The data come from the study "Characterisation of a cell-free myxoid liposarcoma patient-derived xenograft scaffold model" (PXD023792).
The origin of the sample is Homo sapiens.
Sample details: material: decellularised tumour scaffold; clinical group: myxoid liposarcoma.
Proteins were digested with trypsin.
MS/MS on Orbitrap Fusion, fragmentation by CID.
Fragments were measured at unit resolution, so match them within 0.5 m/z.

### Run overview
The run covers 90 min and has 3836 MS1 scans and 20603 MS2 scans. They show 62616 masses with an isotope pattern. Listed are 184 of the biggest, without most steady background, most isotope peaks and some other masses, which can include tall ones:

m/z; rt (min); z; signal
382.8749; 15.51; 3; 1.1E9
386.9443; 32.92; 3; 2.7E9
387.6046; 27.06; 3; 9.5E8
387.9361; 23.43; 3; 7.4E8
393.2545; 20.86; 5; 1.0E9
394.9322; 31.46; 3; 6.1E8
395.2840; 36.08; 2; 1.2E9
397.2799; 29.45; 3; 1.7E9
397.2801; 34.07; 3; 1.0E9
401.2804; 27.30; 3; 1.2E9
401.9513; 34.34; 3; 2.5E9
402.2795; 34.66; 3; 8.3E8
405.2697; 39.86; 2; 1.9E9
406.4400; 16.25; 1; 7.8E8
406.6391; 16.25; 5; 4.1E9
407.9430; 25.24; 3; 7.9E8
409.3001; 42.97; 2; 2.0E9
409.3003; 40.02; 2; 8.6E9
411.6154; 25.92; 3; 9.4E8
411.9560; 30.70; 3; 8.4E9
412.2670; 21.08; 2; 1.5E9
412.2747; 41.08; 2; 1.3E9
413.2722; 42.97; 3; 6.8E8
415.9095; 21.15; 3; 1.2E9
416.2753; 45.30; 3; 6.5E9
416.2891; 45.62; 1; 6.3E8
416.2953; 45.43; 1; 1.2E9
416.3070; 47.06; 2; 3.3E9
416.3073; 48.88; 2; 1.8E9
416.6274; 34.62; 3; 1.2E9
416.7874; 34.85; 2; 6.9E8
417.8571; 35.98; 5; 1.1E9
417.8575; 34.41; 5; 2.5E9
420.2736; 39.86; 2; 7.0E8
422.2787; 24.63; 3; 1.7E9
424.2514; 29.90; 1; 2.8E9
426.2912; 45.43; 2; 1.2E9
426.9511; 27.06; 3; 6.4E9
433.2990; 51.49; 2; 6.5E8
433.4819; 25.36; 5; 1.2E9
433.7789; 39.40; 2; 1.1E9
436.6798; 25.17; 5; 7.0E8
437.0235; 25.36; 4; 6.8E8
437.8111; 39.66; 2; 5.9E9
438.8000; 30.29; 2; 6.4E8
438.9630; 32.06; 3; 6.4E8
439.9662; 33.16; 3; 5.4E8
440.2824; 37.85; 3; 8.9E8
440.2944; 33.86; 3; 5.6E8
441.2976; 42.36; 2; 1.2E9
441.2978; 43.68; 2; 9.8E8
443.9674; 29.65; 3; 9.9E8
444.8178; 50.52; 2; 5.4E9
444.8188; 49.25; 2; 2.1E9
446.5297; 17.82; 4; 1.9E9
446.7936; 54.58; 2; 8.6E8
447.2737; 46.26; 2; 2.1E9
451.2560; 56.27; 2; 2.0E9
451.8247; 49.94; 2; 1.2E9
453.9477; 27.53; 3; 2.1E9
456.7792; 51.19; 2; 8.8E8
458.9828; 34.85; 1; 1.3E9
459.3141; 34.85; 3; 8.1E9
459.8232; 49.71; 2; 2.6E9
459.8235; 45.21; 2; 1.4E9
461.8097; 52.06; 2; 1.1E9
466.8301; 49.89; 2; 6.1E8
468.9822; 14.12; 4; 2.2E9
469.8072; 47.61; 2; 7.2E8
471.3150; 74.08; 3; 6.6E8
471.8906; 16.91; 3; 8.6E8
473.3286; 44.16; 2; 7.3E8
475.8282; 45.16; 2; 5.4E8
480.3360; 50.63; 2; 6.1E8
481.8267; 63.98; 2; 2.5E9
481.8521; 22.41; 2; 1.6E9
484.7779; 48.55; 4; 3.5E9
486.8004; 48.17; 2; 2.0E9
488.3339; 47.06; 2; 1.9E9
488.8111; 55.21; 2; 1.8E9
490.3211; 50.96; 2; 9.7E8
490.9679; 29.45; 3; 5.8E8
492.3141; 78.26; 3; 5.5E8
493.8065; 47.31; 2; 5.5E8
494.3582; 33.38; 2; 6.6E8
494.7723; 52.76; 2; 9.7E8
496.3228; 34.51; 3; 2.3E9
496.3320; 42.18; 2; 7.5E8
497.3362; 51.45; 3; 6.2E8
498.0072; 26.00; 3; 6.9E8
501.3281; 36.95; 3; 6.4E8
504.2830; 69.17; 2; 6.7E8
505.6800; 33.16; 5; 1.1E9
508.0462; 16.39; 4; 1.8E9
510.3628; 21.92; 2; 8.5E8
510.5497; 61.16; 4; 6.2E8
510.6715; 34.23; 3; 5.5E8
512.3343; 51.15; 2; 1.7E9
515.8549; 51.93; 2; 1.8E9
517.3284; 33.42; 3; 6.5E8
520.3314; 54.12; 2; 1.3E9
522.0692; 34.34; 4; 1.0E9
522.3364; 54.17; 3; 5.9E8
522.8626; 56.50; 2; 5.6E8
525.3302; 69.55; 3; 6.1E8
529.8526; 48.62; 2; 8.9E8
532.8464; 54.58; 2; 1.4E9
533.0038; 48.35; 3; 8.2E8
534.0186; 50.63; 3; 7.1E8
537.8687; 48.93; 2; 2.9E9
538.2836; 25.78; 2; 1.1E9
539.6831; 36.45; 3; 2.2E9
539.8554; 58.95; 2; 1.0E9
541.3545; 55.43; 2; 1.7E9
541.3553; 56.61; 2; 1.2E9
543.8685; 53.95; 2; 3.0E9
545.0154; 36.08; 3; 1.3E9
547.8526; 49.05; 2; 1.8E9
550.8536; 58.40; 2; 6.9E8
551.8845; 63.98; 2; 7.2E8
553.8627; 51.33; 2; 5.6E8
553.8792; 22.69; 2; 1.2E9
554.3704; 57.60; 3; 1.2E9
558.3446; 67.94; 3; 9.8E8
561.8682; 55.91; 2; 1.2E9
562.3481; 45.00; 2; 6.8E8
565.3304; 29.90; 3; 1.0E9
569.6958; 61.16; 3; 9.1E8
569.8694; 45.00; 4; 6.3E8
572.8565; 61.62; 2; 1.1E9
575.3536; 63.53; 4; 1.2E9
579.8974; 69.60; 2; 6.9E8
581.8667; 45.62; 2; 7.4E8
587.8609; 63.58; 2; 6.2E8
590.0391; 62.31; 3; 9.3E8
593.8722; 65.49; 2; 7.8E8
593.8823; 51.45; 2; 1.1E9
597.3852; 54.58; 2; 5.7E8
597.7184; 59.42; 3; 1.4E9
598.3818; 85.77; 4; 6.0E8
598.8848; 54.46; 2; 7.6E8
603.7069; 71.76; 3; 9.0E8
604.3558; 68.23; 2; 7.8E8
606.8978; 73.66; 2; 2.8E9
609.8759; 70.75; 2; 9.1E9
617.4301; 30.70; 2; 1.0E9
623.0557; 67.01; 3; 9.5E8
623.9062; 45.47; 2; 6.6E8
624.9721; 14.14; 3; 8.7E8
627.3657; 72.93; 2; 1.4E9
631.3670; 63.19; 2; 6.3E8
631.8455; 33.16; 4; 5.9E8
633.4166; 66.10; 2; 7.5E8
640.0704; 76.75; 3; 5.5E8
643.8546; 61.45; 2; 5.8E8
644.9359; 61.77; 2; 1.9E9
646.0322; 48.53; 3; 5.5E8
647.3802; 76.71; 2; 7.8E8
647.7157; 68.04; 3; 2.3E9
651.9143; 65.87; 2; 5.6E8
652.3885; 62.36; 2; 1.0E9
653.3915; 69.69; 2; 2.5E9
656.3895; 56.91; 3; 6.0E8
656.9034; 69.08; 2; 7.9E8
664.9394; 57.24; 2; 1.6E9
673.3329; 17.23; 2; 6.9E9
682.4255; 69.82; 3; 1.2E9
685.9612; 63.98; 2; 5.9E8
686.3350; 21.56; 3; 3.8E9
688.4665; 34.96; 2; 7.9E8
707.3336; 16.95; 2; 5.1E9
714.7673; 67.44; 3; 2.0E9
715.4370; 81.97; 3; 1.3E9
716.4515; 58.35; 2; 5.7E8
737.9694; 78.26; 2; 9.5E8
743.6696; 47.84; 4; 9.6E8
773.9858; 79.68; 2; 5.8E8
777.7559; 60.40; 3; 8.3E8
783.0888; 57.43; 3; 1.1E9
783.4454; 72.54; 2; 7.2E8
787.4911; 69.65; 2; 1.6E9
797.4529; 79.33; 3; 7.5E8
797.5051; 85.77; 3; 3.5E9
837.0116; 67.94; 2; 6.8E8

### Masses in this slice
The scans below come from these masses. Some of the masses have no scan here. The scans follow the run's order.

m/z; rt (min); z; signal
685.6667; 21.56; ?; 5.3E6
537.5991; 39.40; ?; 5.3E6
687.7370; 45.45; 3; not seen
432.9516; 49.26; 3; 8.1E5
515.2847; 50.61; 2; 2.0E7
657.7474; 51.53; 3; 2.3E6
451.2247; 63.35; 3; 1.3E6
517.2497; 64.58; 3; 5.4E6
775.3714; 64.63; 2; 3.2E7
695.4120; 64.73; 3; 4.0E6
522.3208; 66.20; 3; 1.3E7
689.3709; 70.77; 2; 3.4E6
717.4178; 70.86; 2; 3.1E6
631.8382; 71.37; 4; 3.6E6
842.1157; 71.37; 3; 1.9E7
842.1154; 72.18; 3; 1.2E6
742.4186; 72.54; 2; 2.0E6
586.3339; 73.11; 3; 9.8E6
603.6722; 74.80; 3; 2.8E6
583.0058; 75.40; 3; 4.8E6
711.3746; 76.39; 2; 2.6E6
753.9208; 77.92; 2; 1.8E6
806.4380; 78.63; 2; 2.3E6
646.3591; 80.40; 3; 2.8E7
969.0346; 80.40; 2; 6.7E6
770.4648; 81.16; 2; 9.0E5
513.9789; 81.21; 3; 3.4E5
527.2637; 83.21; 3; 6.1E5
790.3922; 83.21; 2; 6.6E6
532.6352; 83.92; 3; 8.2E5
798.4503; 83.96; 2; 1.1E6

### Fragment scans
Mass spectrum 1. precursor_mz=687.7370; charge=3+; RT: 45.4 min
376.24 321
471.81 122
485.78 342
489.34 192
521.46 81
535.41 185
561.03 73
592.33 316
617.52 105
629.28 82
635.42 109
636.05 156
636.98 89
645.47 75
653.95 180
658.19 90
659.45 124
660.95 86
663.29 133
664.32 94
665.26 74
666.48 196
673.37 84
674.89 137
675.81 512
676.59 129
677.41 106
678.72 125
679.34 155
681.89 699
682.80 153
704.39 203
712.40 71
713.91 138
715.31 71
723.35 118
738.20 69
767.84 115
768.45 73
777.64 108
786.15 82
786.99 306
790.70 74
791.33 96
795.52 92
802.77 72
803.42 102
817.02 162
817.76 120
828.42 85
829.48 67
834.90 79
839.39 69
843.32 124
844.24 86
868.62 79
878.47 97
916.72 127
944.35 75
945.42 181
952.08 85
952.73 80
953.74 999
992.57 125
Peak annotations: 376.24 y1+, 485.78 b4++, 489.34 y2+, 535.41 b5++, 592.33 b6++, 617.52 y3+, 636.05 b7++, 679.34 b8++, 681.89 precursor-H2O+++, 704.39 y4+, 786.99 b10++, 791.33 y5+, 878.47 y6+, 992.57 y7+
Leading candidate: (tmt)-YK(tmt)GYVNSSSQIK(tmt) 0.99

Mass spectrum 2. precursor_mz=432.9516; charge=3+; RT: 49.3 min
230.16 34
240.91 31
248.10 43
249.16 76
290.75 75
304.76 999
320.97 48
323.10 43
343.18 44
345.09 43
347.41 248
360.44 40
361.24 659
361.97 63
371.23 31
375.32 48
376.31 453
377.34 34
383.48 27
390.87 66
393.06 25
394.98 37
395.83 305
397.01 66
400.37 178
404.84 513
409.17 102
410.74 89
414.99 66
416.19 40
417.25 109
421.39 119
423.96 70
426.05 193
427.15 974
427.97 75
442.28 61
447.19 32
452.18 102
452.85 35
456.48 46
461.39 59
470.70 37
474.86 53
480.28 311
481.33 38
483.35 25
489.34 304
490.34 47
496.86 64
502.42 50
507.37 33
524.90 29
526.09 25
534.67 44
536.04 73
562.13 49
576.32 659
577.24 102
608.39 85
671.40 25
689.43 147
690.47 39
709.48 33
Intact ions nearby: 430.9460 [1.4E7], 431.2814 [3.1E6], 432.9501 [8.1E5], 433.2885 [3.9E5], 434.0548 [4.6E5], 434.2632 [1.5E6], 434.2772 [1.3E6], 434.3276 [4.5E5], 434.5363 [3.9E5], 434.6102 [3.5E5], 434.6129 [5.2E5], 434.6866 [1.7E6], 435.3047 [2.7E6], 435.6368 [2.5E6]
Peak annotations: 304.76 b3++, 343.18 b1+, 361.24 b4++, 376.31 y1+, 377.34 y1+ 13C, 395.83 b5-H2O++, 400.37 y5-H2O++, 404.84 b5++, 409.17 y5++, 427.15 precursor-H2O+++, 452.18 b6-H2O++ or a2+, 480.28 b2+, 481.33 b2+ 13C, 489.34 y2+, 490.34 y2+ 13C, 576.32 y3+, 577.24 y3+ 13C, 608.39 b3+, 689.43 y4+, 690.47 y4+ 13C
Leading candidate: (tmt)-LHQLSLK(tmt) 0.80; or (tmt)-IHQLSIK(tmt) 0.20
Mass alone cannot separate the I and L versions.

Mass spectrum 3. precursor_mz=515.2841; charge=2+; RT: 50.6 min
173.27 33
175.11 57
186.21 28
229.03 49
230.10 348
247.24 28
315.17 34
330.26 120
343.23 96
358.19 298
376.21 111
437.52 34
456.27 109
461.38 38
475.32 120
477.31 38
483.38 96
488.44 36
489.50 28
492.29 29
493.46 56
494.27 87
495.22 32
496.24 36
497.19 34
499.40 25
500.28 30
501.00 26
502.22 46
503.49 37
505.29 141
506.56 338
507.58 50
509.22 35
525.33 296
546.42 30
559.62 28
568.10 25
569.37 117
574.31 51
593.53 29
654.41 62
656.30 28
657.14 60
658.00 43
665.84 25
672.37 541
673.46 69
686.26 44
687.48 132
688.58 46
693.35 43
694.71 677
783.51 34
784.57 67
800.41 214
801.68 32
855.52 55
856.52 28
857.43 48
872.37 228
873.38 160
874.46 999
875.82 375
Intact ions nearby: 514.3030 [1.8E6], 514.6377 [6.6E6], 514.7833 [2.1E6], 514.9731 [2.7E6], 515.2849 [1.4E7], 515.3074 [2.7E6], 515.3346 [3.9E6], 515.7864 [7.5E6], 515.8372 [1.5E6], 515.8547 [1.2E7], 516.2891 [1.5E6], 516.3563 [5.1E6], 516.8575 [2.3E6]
Peak annotations: nothing assigned
Leading candidate: unknown

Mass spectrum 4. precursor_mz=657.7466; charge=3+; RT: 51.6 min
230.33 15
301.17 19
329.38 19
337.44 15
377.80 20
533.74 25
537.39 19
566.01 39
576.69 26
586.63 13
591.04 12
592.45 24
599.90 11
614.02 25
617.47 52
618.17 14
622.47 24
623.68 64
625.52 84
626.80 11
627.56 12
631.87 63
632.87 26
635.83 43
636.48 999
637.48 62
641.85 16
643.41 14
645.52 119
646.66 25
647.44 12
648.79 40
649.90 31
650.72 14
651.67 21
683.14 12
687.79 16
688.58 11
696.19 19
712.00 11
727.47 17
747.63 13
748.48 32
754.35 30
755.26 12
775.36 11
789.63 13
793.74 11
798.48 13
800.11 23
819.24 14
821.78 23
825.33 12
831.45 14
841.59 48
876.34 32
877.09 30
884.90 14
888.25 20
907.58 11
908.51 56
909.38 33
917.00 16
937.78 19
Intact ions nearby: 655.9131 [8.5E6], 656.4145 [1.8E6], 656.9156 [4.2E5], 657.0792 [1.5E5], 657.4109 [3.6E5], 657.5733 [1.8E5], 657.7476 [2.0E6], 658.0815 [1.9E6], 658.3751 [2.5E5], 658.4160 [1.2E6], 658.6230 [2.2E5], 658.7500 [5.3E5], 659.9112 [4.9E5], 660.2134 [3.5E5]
Peak annotations: 566.01 b6++, 645.52 y4+, 646.66 y4+ 13C, 841.59 y6+
Leading candidate: (tmt)-VM(ox)PLSK(tmt)PVPATK(tmt) 0.90

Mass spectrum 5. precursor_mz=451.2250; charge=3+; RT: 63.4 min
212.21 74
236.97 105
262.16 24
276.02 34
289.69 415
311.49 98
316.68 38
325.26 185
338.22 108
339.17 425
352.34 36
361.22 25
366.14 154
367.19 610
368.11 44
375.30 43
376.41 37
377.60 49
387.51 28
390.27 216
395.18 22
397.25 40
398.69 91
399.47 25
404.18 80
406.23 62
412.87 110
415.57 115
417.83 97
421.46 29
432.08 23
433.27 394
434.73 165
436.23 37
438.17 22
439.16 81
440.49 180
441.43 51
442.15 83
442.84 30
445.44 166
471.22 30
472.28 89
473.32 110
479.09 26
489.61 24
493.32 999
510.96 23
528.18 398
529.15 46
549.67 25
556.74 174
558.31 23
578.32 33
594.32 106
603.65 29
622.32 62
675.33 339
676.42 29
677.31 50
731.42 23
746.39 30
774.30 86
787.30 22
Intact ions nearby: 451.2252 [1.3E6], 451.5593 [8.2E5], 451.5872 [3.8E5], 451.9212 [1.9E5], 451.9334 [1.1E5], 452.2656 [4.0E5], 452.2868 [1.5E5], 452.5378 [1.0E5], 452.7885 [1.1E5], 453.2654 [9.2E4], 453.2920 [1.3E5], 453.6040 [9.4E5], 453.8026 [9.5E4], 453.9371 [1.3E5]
Peak annotations: 289.69 b3++, 338.22 y5++, 339.17 a1+ or b4++, 367.19 b1+, 368.11 b1+ 13C, 412.87 b5++, 445.44 precursor-H2O+++, 471.22 y3+, 493.32 y8++, 528.18 y4+, 529.15 y4+ 13C, 578.32 b3+, 675.33 y5+, 676.42 y5+ 13C, 677.31 b4+, 774.30 y6+
Leading candidate: (tmt)-HPNVFGFC(mmts)R 0.98

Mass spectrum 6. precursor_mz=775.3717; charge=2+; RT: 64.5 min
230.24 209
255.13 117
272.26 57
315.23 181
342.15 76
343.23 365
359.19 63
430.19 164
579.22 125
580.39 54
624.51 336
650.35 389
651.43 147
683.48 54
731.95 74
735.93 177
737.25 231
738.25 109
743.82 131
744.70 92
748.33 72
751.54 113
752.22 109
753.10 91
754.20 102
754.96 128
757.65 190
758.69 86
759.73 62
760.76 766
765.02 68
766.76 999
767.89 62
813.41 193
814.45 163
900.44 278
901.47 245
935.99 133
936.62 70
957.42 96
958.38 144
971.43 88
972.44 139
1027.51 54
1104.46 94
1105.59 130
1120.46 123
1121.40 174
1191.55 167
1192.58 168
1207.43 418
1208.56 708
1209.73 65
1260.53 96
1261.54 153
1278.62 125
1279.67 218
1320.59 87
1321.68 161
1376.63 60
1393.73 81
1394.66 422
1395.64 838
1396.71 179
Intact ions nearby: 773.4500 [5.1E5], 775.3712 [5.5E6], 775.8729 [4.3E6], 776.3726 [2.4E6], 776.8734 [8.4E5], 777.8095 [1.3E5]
Peak annotations: 255.13 y2-NH3+, 272.26 y2+, 315.23 a1+, 342.15 y3-NH3+, 343.23 b1+, 359.19 y3+, 430.19 b2+, 579.22 b3+, 580.39 b3+ 13C, 650.35 y6+ or b4+, 737.25 y7+, 738.25 y7+ 13C, 766.76 precursor-H2O++, 813.41 b5+, 900.44 y8+ or b6+, 957.42 b7+, 971.43 y9+, 1104.46 b8+, 1120.46 y10+, 1191.55 b9+, 1207.43 y11+, 1260.53 b10-H2O+, 1278.62 b10+
Leading candidate: (tmt)-LSC(mmts)AYSGFSSPR 0.99

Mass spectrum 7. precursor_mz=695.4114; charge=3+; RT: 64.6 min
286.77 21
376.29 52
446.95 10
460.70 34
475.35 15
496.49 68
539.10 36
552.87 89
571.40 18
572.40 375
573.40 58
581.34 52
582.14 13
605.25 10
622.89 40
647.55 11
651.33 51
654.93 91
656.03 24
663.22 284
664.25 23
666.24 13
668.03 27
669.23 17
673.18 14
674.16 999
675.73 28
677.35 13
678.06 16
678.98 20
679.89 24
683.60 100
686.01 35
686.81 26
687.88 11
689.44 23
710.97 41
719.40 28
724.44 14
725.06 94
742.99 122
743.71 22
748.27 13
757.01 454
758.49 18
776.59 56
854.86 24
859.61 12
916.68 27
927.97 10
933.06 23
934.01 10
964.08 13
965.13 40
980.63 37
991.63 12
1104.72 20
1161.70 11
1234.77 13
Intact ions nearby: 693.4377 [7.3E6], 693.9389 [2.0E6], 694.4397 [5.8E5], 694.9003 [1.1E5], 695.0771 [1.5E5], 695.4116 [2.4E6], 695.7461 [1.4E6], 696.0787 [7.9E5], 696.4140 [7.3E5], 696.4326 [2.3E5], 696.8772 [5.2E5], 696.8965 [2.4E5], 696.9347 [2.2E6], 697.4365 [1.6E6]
Peak annotations: 286.77 y3++, 376.29 y1+, 460.70 b4++, 496.49 b5++, 552.87 b6++, 572.40 y3+, 573.40 y3+ 13C, 581.34 b7++, 654.93 b8++, 683.60 b9++, 719.40 y4+, 757.01 b10++, 776.59 y5+, 980.63 y7+, 1104.72 b6+
Leading candidate: (tmt)-K(tmt)FGEAIGM(ox)GFPVK(tmt) 0.99

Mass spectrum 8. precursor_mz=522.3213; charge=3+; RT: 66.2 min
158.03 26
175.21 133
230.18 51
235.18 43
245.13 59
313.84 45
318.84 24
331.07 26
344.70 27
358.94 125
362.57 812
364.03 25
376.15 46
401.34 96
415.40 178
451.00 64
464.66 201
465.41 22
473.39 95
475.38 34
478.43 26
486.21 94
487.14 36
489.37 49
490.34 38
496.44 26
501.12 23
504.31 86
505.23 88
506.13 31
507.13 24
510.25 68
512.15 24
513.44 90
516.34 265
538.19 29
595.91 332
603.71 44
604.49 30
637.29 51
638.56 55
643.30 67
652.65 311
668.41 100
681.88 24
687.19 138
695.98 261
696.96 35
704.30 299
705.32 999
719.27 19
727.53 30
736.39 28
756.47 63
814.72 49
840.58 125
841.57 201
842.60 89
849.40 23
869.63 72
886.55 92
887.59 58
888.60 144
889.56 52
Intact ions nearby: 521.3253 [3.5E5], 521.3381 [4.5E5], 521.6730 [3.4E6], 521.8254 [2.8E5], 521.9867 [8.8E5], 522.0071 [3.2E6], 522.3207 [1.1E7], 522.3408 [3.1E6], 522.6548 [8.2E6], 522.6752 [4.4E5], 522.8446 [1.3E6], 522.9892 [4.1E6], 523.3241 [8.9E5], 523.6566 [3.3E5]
Peak annotations: 175.21 y1+, 245.13 y2-NH3+, 358.94 b2++, 415.40 b3++, 464.66 b4++, 504.31 y4-H2O+, 505.23 y4-NH3+, 506.13 y4-NH3+ 13C, 513.44 b5-H2O++, 516.34 precursor-H2O+++, 595.91 b6++, 637.29 y5+, 652.65 b7++, 687.19 b8-H2O++, 695.98 b8++, 736.39 y6+, 849.40 y7+
Leading candidate: (tmt)-EK(tmt)LVDFLSR 0.99

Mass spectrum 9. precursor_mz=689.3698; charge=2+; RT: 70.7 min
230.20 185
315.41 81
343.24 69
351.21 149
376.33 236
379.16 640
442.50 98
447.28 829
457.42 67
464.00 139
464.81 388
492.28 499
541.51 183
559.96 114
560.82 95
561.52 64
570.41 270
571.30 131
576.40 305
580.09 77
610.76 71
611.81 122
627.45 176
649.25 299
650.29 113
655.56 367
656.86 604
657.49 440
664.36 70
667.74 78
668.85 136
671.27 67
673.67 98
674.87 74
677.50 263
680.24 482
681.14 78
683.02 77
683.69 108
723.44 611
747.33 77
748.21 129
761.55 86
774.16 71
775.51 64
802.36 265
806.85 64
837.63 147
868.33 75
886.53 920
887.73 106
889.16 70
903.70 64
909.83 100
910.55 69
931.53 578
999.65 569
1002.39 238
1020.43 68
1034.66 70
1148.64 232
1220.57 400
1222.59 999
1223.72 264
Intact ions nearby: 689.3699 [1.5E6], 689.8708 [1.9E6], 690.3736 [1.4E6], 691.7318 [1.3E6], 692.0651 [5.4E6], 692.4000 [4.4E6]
Peak annotations: 351.21 a1+, 376.33 y1+, 379.16 b1+, 447.28 y2+, 492.28 b2+, 576.40 y3+, 627.45 a3+, 680.24 precursor-H2O++, 723.44 y4+, 802.36 b4+, 886.53 y5+, 931.53 b5+, 999.65 y6+, 1002.39 b6+
Leading candidate: (tmt)-C(mmts)IYFEAK(tmt) 0.99

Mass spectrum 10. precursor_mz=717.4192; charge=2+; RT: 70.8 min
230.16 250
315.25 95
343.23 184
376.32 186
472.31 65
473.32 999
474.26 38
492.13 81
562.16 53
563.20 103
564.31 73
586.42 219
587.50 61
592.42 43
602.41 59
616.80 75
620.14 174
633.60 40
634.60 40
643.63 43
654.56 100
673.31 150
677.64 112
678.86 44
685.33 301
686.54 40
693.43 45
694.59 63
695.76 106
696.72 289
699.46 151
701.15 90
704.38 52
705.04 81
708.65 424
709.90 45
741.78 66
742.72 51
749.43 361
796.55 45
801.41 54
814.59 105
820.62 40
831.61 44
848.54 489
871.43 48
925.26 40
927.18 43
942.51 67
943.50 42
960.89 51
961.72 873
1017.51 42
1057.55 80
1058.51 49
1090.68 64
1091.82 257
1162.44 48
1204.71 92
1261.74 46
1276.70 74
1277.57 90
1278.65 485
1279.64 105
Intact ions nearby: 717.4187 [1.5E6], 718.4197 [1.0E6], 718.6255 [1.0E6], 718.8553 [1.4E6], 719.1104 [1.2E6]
Peak annotations: 315.25 a1+, 343.23 b1+, 376.32 y1+, 473.32 y2+, 492.13 b2+, 586.42 y3+, 587.50 y3+ 13C, 592.42 a3+, 602.41 b3-H2O+, 620.14 b3+, 685.33 y4+, 708.65 precursor-H2O++, 749.43 b4+, 796.55 y5-H2O+, 814.59 y5+, 848.54 b5+, 942.51 y6+, 961.72 b6+, 1091.82 y7+
Leading candidate: (tmt)-IC(mmts)QEVLPK(tmt) 0.99

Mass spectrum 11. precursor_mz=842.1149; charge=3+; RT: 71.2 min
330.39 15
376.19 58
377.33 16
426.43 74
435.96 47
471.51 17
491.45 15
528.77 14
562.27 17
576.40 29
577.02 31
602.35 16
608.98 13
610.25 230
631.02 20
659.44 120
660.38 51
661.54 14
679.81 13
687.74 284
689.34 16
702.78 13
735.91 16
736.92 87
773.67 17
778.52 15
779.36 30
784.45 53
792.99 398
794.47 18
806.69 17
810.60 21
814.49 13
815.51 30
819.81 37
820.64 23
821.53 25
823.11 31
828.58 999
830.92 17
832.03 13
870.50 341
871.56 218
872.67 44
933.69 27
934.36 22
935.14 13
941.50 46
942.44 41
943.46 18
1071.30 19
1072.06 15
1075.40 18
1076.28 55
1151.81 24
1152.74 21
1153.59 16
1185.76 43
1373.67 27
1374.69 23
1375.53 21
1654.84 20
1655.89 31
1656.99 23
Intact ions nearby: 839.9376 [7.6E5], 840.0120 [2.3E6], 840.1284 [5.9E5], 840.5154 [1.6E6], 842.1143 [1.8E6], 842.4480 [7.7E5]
Peak annotations: 376.19 y1+, 377.33 y1+ 13C, 426.43 b3++, 435.96 y6++, 576.40 y9++, 659.44 y4+, 660.38 y4+ 13C, 687.74 b8++, 870.50 y6+, 871.56 y6+ 13C, 933.69 b13++, 941.50 y7+, 1151.81 y9+, 1152.74 y9+ 13C, 1373.67 b8+, 1374.69 b8+ 13C, 1654.84 b11+, 1655.89 y14-H2O+, 1656.99 y14-H2O+ 13C
Leading candidate: (tmt)-C(mmts)K(tmt)DGFFGNPLAPNPADK(tmt) 0.99

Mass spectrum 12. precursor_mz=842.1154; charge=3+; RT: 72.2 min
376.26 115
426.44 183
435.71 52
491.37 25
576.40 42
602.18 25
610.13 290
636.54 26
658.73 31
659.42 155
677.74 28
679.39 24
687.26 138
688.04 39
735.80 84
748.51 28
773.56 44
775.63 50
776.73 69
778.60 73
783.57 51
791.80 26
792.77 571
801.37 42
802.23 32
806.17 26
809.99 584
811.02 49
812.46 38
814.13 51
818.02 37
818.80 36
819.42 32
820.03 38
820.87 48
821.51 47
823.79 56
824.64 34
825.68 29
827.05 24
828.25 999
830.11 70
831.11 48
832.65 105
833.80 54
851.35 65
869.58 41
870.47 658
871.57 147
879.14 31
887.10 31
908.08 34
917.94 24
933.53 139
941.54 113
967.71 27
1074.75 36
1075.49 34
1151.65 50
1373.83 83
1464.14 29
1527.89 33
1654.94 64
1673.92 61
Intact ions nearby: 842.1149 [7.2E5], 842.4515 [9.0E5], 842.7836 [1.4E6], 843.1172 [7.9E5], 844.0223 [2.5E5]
Same precursor as scan 11. The peaks in common include that scan's b11+, b13++, y1+, y4+, y6+, y7+, y9+ and y9++.
Peak annotations: 376.26 y1+, 426.44 b3++, 491.37 y2+, 576.40 y9++, 659.42 y4+, 687.26 b8++, 735.80 b9++ or y12++, 773.56 y5+, 792.77 b10++, 828.25 b11++, 851.35 b3+, 870.47 y6+, 871.57 y6+ 13C, 933.53 b13++, 941.54 y7+, 1151.65 y9+, 1373.83 b8+, 1654.94 b11+, 1673.92 y14+
Leading candidate: (tmt)-C(mmts)K(tmt)DGFFGNPLAPNPADK(tmt) 0.99

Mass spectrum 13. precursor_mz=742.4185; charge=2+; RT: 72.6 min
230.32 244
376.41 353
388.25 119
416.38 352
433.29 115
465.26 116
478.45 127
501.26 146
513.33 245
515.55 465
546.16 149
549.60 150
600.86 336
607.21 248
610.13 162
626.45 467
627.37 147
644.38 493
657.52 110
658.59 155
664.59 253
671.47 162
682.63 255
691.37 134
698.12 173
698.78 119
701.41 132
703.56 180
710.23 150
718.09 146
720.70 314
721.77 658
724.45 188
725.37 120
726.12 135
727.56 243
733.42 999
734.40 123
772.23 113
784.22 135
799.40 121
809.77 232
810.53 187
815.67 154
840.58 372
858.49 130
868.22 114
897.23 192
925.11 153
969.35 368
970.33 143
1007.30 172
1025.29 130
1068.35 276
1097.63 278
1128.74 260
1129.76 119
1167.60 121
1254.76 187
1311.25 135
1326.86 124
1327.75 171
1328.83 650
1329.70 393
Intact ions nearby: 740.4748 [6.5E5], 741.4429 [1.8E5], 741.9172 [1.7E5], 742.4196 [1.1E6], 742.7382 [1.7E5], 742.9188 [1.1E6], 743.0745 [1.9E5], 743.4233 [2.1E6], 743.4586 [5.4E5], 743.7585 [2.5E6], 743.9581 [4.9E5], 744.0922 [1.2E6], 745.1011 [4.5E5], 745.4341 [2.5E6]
Peak annotations: 376.41 y1+, 388.25 a2+, 416.38 b2+, 515.55 b3+, 626.45 y3+, 627.37 y3+ 13C, 644.38 b4+, 727.56 b5-H2O+, 733.42 precursor-H2O++, 840.58 y5+, 858.49 b6+, 969.35 y6+, 970.33 y6+ 13C, 1167.60 y8+
Leading candidate: (tmt)-SVVETLC(mmts)TK(tmt) 0.99

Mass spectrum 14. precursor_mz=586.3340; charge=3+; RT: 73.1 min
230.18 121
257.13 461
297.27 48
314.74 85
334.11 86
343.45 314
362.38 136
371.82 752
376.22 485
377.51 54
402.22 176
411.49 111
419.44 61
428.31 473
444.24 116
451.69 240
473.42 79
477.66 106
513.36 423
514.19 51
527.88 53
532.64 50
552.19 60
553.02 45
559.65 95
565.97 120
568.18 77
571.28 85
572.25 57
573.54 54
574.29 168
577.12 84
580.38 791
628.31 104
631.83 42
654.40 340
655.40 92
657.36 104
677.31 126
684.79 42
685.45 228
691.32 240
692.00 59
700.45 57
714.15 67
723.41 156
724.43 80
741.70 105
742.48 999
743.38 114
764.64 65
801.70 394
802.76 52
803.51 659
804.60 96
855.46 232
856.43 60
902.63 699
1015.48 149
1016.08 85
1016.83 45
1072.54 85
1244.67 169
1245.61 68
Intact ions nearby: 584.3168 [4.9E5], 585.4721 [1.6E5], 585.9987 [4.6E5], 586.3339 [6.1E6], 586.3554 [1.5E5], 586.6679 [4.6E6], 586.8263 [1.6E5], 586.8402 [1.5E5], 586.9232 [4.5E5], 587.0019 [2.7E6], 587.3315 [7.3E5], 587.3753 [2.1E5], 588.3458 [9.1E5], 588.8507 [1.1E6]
Peak annotations: 257.13 y2++, 314.74 y3++, 343.45 y4++, 371.82 y5++, 376.22 y1+, 419.44 y6-H2O++, 428.31 y6++, 444.24 b2+, 451.69 b6++, 477.66 y7++, 513.36 y2+, 514.19 y2+ 13C, 527.88 b8-H2O++, 552.19 y8++, 580.38 precursor-H2O+++, 628.31 y3+, 654.40 b4+, 655.40 b4+ 13C, 657.36 y10++, 685.45 y4+, 691.32 b11++, 714.15 y11++, 742.48 y5+, 743.38 y5+ 13C, 803.51 b5+, 804.60 b5+ 13C, 855.46 y6+, 856.43 y6+ 13C, 902.63 b6+, 1015.48 b7+, 1072.54 b8+, 1244.67 b10+, 1245.61 b10+ 13C
Leading candidate: (tmt)-TLPLC(mmts)VIGGDHK(tmt) 0.99

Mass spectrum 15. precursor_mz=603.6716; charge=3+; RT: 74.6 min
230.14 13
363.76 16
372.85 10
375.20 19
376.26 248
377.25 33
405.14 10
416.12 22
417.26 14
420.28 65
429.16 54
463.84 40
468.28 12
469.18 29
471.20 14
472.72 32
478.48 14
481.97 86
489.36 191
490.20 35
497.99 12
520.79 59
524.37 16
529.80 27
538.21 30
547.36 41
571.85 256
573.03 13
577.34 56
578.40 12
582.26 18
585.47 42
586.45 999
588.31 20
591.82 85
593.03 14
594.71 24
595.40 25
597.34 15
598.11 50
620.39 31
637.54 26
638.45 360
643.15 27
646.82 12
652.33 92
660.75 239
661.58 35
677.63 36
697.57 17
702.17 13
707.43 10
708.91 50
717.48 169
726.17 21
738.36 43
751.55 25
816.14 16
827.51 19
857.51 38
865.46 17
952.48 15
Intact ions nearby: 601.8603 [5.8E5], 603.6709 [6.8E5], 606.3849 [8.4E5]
Peak annotations: 376.26 y1+, 377.25 y1+ 13C, 420.28 b6-H2O++, 463.84 b7-H2O++, 472.72 b7++, 489.36 y2+, 490.20 y2+ 13C, 520.79 b8-H2O++, 529.80 b8++, 577.34 b9-H2O++, 586.45 b9++, 620.39 y3-H2O+, 638.45 y3+, 660.75 b10++, 717.48 b11++, 751.55 y4+, 857.51 b6+
Leading candidate: (tmt)-TSPQTLSNLC(mmts)LK(tmt) 0.99

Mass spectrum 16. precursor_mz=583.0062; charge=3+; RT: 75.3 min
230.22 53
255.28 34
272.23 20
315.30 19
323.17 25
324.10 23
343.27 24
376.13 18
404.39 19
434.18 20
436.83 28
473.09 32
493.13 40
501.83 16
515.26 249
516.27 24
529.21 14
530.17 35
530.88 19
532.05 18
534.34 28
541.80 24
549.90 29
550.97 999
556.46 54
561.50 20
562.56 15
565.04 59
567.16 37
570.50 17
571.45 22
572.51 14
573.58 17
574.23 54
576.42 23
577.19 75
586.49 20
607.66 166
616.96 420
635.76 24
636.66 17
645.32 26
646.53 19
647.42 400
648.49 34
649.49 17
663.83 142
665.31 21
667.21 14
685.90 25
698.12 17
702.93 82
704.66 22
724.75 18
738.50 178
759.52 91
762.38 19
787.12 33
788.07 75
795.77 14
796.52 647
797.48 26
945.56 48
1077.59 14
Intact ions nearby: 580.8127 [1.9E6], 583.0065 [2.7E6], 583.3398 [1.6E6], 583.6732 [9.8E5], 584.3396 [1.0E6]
Peak annotations: 272.23 y2+, 343.27 b1+, 436.83 b4++, 515.26 b3+, 534.34 y4+, 550.97 b6++, 577.19 precursor-H2O+++, 607.66 b7++, 616.96 y8++, 647.42 y5+, 648.49 y5+ 13C, 663.83 b8++, 702.93 y10++, 738.50 b9++, 762.38 y6+, 787.12 b10++
Leading candidate: (tmt)-IGDK(tmt)LDIIC(mmts)PR 0.99

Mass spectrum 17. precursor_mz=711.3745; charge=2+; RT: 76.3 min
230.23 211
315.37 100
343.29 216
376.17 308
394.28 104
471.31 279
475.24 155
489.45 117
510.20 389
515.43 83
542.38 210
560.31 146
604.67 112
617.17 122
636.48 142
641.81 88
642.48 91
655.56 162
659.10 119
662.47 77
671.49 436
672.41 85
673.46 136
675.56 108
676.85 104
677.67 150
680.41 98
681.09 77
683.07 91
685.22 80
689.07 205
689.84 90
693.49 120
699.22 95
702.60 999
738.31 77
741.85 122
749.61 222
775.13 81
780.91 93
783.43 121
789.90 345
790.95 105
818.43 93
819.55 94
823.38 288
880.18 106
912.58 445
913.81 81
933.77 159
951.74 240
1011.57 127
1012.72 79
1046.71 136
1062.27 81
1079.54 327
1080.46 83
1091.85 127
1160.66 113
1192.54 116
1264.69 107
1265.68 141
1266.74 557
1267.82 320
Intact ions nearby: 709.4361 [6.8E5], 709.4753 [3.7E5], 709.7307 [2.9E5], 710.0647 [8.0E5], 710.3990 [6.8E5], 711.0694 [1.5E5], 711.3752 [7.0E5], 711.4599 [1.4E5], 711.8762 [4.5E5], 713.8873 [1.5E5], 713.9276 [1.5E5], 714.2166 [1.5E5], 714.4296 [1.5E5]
Peak annotations: 315.37 a1+, 343.29 b1+, 471.31 b2+, 510.20 y4+, 542.38 b3+, 655.56 b4+, 702.60 precursor-H2O++, 783.43 b5+, 912.58 b6+, 1011.57 b7+, 1012.72 b7+ 13C, 1079.54 y9+, 1080.46 y9+ 13C, 1160.66 b8+
Leading candidate: (tmt)-LQALQEVC(mmts)SR 0.99

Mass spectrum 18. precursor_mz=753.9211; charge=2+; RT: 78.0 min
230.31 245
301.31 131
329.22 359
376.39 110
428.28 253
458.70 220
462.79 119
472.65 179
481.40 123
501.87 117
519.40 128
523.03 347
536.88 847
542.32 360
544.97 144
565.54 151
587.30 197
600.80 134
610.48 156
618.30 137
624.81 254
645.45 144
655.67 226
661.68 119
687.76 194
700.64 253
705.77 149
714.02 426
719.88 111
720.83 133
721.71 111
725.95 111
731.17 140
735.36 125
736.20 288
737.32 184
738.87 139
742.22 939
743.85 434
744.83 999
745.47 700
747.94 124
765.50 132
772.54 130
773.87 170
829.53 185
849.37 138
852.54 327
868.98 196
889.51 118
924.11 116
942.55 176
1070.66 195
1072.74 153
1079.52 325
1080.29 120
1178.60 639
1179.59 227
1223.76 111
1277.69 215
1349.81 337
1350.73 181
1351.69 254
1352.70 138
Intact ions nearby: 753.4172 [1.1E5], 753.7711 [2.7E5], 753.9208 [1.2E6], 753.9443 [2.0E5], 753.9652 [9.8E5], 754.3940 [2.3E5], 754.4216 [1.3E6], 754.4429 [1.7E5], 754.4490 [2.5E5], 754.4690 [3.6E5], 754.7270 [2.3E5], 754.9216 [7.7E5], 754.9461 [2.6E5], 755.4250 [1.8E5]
Peak annotations: 301.31 a1+, 329.22 b1+, 428.28 b2+, 542.32 b3+, 744.83 precursor-H2O++, 765.50 y6+, 829.53 b6+, 852.54 y7+, 942.55 b7+, 1070.66 b8+, 1079.52 y9+, 1178.60 y10+, 1179.59 y10+ 13C
Leading candidate: (tmt)-VVNISSLQC(mmts)LR 0.99

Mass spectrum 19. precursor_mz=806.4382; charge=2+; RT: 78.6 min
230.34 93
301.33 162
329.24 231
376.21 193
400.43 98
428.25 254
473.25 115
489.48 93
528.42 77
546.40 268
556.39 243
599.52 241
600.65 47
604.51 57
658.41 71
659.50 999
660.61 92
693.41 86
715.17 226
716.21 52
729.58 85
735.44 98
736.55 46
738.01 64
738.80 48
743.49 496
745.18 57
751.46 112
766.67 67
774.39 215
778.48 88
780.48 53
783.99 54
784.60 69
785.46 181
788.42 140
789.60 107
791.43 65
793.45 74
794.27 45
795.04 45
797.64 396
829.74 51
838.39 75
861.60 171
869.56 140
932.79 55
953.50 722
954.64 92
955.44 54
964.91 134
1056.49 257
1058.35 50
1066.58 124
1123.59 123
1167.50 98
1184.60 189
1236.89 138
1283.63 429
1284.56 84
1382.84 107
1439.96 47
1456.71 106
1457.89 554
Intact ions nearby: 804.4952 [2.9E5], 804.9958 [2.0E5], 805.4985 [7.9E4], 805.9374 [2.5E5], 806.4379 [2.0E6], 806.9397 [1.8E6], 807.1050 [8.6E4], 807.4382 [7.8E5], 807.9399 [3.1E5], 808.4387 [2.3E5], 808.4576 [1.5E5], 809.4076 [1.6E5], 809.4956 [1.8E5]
Peak annotations: 376.21 y1+, 528.42 y3-H2O+, 546.40 y3+, 788.42 b5+, 797.64 precursor-H2O++, 1066.58 b7+
Leading candidate: (tmt)-M(ox)IGQIC(mmts)EVAK(tmt) 0.55; or something unlisted 0.45

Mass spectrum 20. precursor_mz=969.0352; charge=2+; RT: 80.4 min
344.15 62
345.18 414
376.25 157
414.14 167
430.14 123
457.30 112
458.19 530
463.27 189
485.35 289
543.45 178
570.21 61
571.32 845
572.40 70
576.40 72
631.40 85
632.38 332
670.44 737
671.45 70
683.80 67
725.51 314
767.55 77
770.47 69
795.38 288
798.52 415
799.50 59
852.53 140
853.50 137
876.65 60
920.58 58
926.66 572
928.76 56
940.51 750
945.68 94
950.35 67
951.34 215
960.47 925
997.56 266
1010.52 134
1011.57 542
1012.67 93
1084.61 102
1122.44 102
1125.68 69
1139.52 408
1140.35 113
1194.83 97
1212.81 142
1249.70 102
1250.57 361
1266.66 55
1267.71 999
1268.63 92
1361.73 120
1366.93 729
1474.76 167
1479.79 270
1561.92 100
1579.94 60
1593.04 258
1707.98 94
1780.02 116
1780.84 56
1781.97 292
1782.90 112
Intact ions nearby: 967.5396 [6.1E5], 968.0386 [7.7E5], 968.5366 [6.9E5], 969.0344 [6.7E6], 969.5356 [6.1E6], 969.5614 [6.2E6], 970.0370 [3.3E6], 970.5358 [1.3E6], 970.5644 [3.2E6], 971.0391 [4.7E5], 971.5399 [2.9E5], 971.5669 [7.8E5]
Peak annotations: 345.18 b1+, 376.25 y1+, 430.14 a2+, 458.19 b2+, 463.27 y2+, 543.45 a3+, 570.21 y8++, 571.32 b3+, 572.40 b3+ 13C, 576.40 y3+, 670.44 b4+, 671.45 b4+ 13C, 683.80 y10++, 725.51 y4+, 770.47 a5+, 798.52 b5+, 799.50 b5+ 13C, 853.50 y5+, 926.66 b6+, 940.51 y6+, 960.47 precursor-H2O++, 997.56 b7+, 1011.57 y7+, 1012.67 y7+ 13C, 1084.61 b8+, 1139.52 y8+, 1140.35 y8+ 13C, 1212.81 b9+, 1249.70 y9-H2O+, 1250.57 y9-NH3+, 1267.71 y9+, 1268.63 y9+ 13C, 1361.73 b10+, 1366.93 y10+, 1474.76 b11+, 1479.79 y11+, 1561.92 b12+, 1593.04 y12+
Leading candidate: (tmt)-DLLVQQASQC(mmts)LSK(tmt) 0.99

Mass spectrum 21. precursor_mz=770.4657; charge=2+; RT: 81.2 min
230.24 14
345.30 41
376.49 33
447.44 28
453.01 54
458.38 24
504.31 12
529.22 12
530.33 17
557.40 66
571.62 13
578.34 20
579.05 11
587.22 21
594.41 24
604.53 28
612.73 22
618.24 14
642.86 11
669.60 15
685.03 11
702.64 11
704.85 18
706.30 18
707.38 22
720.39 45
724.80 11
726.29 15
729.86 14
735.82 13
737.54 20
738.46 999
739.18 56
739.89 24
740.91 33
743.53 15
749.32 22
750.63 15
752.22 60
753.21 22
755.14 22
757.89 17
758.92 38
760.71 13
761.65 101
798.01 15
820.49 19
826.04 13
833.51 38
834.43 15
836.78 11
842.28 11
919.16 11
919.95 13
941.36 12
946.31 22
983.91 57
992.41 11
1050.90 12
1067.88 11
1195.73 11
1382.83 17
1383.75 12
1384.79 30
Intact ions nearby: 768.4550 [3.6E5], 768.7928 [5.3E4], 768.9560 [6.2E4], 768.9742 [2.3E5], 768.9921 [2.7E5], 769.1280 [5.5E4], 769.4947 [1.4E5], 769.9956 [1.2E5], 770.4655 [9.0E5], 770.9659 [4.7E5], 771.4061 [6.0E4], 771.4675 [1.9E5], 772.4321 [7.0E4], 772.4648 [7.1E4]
Peak annotations: 345.30 b1+, 376.49 y1+, 447.44 y2+, 458.38 b2+, 557.40 b3+, 594.41 y3+, 707.38 y4+, 720.39 b4+, 761.65 precursor-H2O++, 833.51 b5+, 834.43 b5+ 13C
Leading candidate: (tmt)-DLVYILM(ox)AK(tmt) 0.99

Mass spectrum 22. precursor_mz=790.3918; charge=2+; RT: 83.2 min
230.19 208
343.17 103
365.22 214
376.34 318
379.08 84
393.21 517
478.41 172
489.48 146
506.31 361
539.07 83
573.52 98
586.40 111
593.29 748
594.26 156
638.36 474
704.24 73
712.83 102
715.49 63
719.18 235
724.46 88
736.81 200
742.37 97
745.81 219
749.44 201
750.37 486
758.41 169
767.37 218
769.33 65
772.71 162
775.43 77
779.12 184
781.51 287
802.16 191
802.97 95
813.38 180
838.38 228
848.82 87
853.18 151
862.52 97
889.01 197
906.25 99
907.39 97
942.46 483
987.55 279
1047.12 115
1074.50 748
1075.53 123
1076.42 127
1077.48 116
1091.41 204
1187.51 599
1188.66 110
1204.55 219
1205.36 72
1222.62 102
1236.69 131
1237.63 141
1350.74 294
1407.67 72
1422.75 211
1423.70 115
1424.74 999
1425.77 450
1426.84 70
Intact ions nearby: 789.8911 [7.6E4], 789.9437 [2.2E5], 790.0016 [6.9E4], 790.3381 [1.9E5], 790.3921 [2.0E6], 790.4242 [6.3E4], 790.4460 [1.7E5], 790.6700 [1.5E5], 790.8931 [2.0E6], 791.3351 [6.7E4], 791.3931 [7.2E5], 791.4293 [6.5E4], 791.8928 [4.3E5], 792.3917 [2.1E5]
Peak annotations: 365.22 a1+, 376.34 y1+, 393.21 b1+, 478.41 a2+, 489.48 y2+, 506.31 b2+, 593.29 b3+, 594.26 b3+ 13C, 638.36 y3+, 742.37 b4+, 750.37 y4-NH3+, 767.37 y4+, 781.51 precursor-H2O++, 813.38 b5+, 838.38 y5+, 942.46 b6+, 987.55 y6+, 1074.50 y7+, 1075.53 y7+ 13C, 1091.41 b7+, 1187.51 y8+, 1188.66 y8+ 13C, 1204.55 b8+, 1205.36 b8+ 13C
Leading candidate: (tmt)-YISC(mmts)AEC(mmts)LK(tmt) 0.99

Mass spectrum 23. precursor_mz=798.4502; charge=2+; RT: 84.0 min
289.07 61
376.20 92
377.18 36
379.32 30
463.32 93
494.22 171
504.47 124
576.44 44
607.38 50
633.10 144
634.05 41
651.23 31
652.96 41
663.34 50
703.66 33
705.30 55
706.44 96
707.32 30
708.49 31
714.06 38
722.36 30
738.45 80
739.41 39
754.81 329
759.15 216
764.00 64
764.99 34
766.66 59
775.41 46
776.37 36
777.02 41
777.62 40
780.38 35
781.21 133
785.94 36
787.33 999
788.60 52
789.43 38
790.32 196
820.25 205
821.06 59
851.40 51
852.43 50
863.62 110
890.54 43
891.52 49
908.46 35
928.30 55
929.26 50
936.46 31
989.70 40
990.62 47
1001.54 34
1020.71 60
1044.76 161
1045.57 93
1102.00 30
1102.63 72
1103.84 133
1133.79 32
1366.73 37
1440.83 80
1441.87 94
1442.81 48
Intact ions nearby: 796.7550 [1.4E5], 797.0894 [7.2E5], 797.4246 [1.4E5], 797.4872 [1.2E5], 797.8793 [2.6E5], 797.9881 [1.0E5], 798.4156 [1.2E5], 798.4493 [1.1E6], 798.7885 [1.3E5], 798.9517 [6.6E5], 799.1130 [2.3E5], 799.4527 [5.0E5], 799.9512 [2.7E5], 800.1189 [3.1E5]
Peak annotations: 376.20 y1+, 379.32 b1+, 463.32 y2+, 494.22 b2+, 576.44 y3+, 607.38 b3+, 706.44 b4+, 707.32 b4+ 13C, 775.41 b5-H2O+, 790.32 precursor-NH3++, 989.70 y7+, 1020.71 b7+, 1102.63 y8+, 1133.79 b8+
Leading candidate: (tmt)-C(mmts)DIVSNLISK(tmt) 0.99

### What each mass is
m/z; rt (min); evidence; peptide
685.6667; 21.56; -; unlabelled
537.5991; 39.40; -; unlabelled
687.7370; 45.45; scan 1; (tmt)-YK(tmt)GYVNSSSQIK(tmt)
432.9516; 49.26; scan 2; (tmt)-LHQLSLK(tmt) (I or L uncertain)
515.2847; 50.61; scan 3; unlabelled
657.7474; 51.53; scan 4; (tmt)-VM(ox)PLSK(tmt)PVPATK(tmt)
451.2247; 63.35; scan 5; (tmt)-HPNVFGFC(mmts)R
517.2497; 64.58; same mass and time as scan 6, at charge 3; (tmt)-LSC(mmts)AYSGFSSPR
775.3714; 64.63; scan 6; (tmt)-LSC(mmts)AYSGFSSPR
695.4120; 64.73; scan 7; (tmt)-K(tmt)FGEAIGM(ox)GFPVK(tmt)
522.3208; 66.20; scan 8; (tmt)-EK(tmt)LVDFLSR
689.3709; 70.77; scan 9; (tmt)-C(mmts)IYFEAK(tmt)
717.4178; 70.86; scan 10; (tmt)-IC(mmts)QEVLPK(tmt)
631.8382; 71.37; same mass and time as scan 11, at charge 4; (tmt)-C(mmts)K(tmt)DGFFGNPLAPNPADK(tmt)
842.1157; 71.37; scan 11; (tmt)-C(mmts)K(tmt)DGFFGNPLAPNPADK(tmt)
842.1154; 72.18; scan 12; (tmt)-C(mmts)K(tmt)DGFFGNPLAPNPADK(tmt)
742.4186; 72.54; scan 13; (tmt)-SVVETLC(mmts)TK(tmt)
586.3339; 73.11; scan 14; (tmt)-TLPLC(mmts)VIGGDHK(tmt)
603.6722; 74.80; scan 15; (tmt)-TSPQTLSNLC(mmts)LK(tmt)
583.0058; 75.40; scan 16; (tmt)-IGDK(tmt)LDIIC(mmts)PR
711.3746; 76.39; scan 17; (tmt)-LQALQEVC(mmts)SR
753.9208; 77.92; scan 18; (tmt)-VVNISSLQC(mmts)LR
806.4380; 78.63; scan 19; (tmt)-M(ox)IGQIC(mmts)EVAK(tmt) (uncertain)
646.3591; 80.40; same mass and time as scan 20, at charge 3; (tmt)-DLLVQQASQC(mmts)LSK(tmt)
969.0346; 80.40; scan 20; (tmt)-DLLVQQASQC(mmts)LSK(tmt)
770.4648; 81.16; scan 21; (tmt)-DLVYILM(ox)AK(tmt)
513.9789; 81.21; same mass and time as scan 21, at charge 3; (tmt)-DLVYILM(ox)AK(tmt)
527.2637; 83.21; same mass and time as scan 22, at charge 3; (tmt)-YISC(mmts)AEC(mmts)LK(tmt)
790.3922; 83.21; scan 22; (tmt)-YISC(mmts)AEC(mmts)LK(tmt)
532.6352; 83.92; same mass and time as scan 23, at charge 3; (tmt)-C(mmts)DIVSNLISK(tmt)
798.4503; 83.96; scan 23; (tmt)-C(mmts)DIVSNLISK(tmt)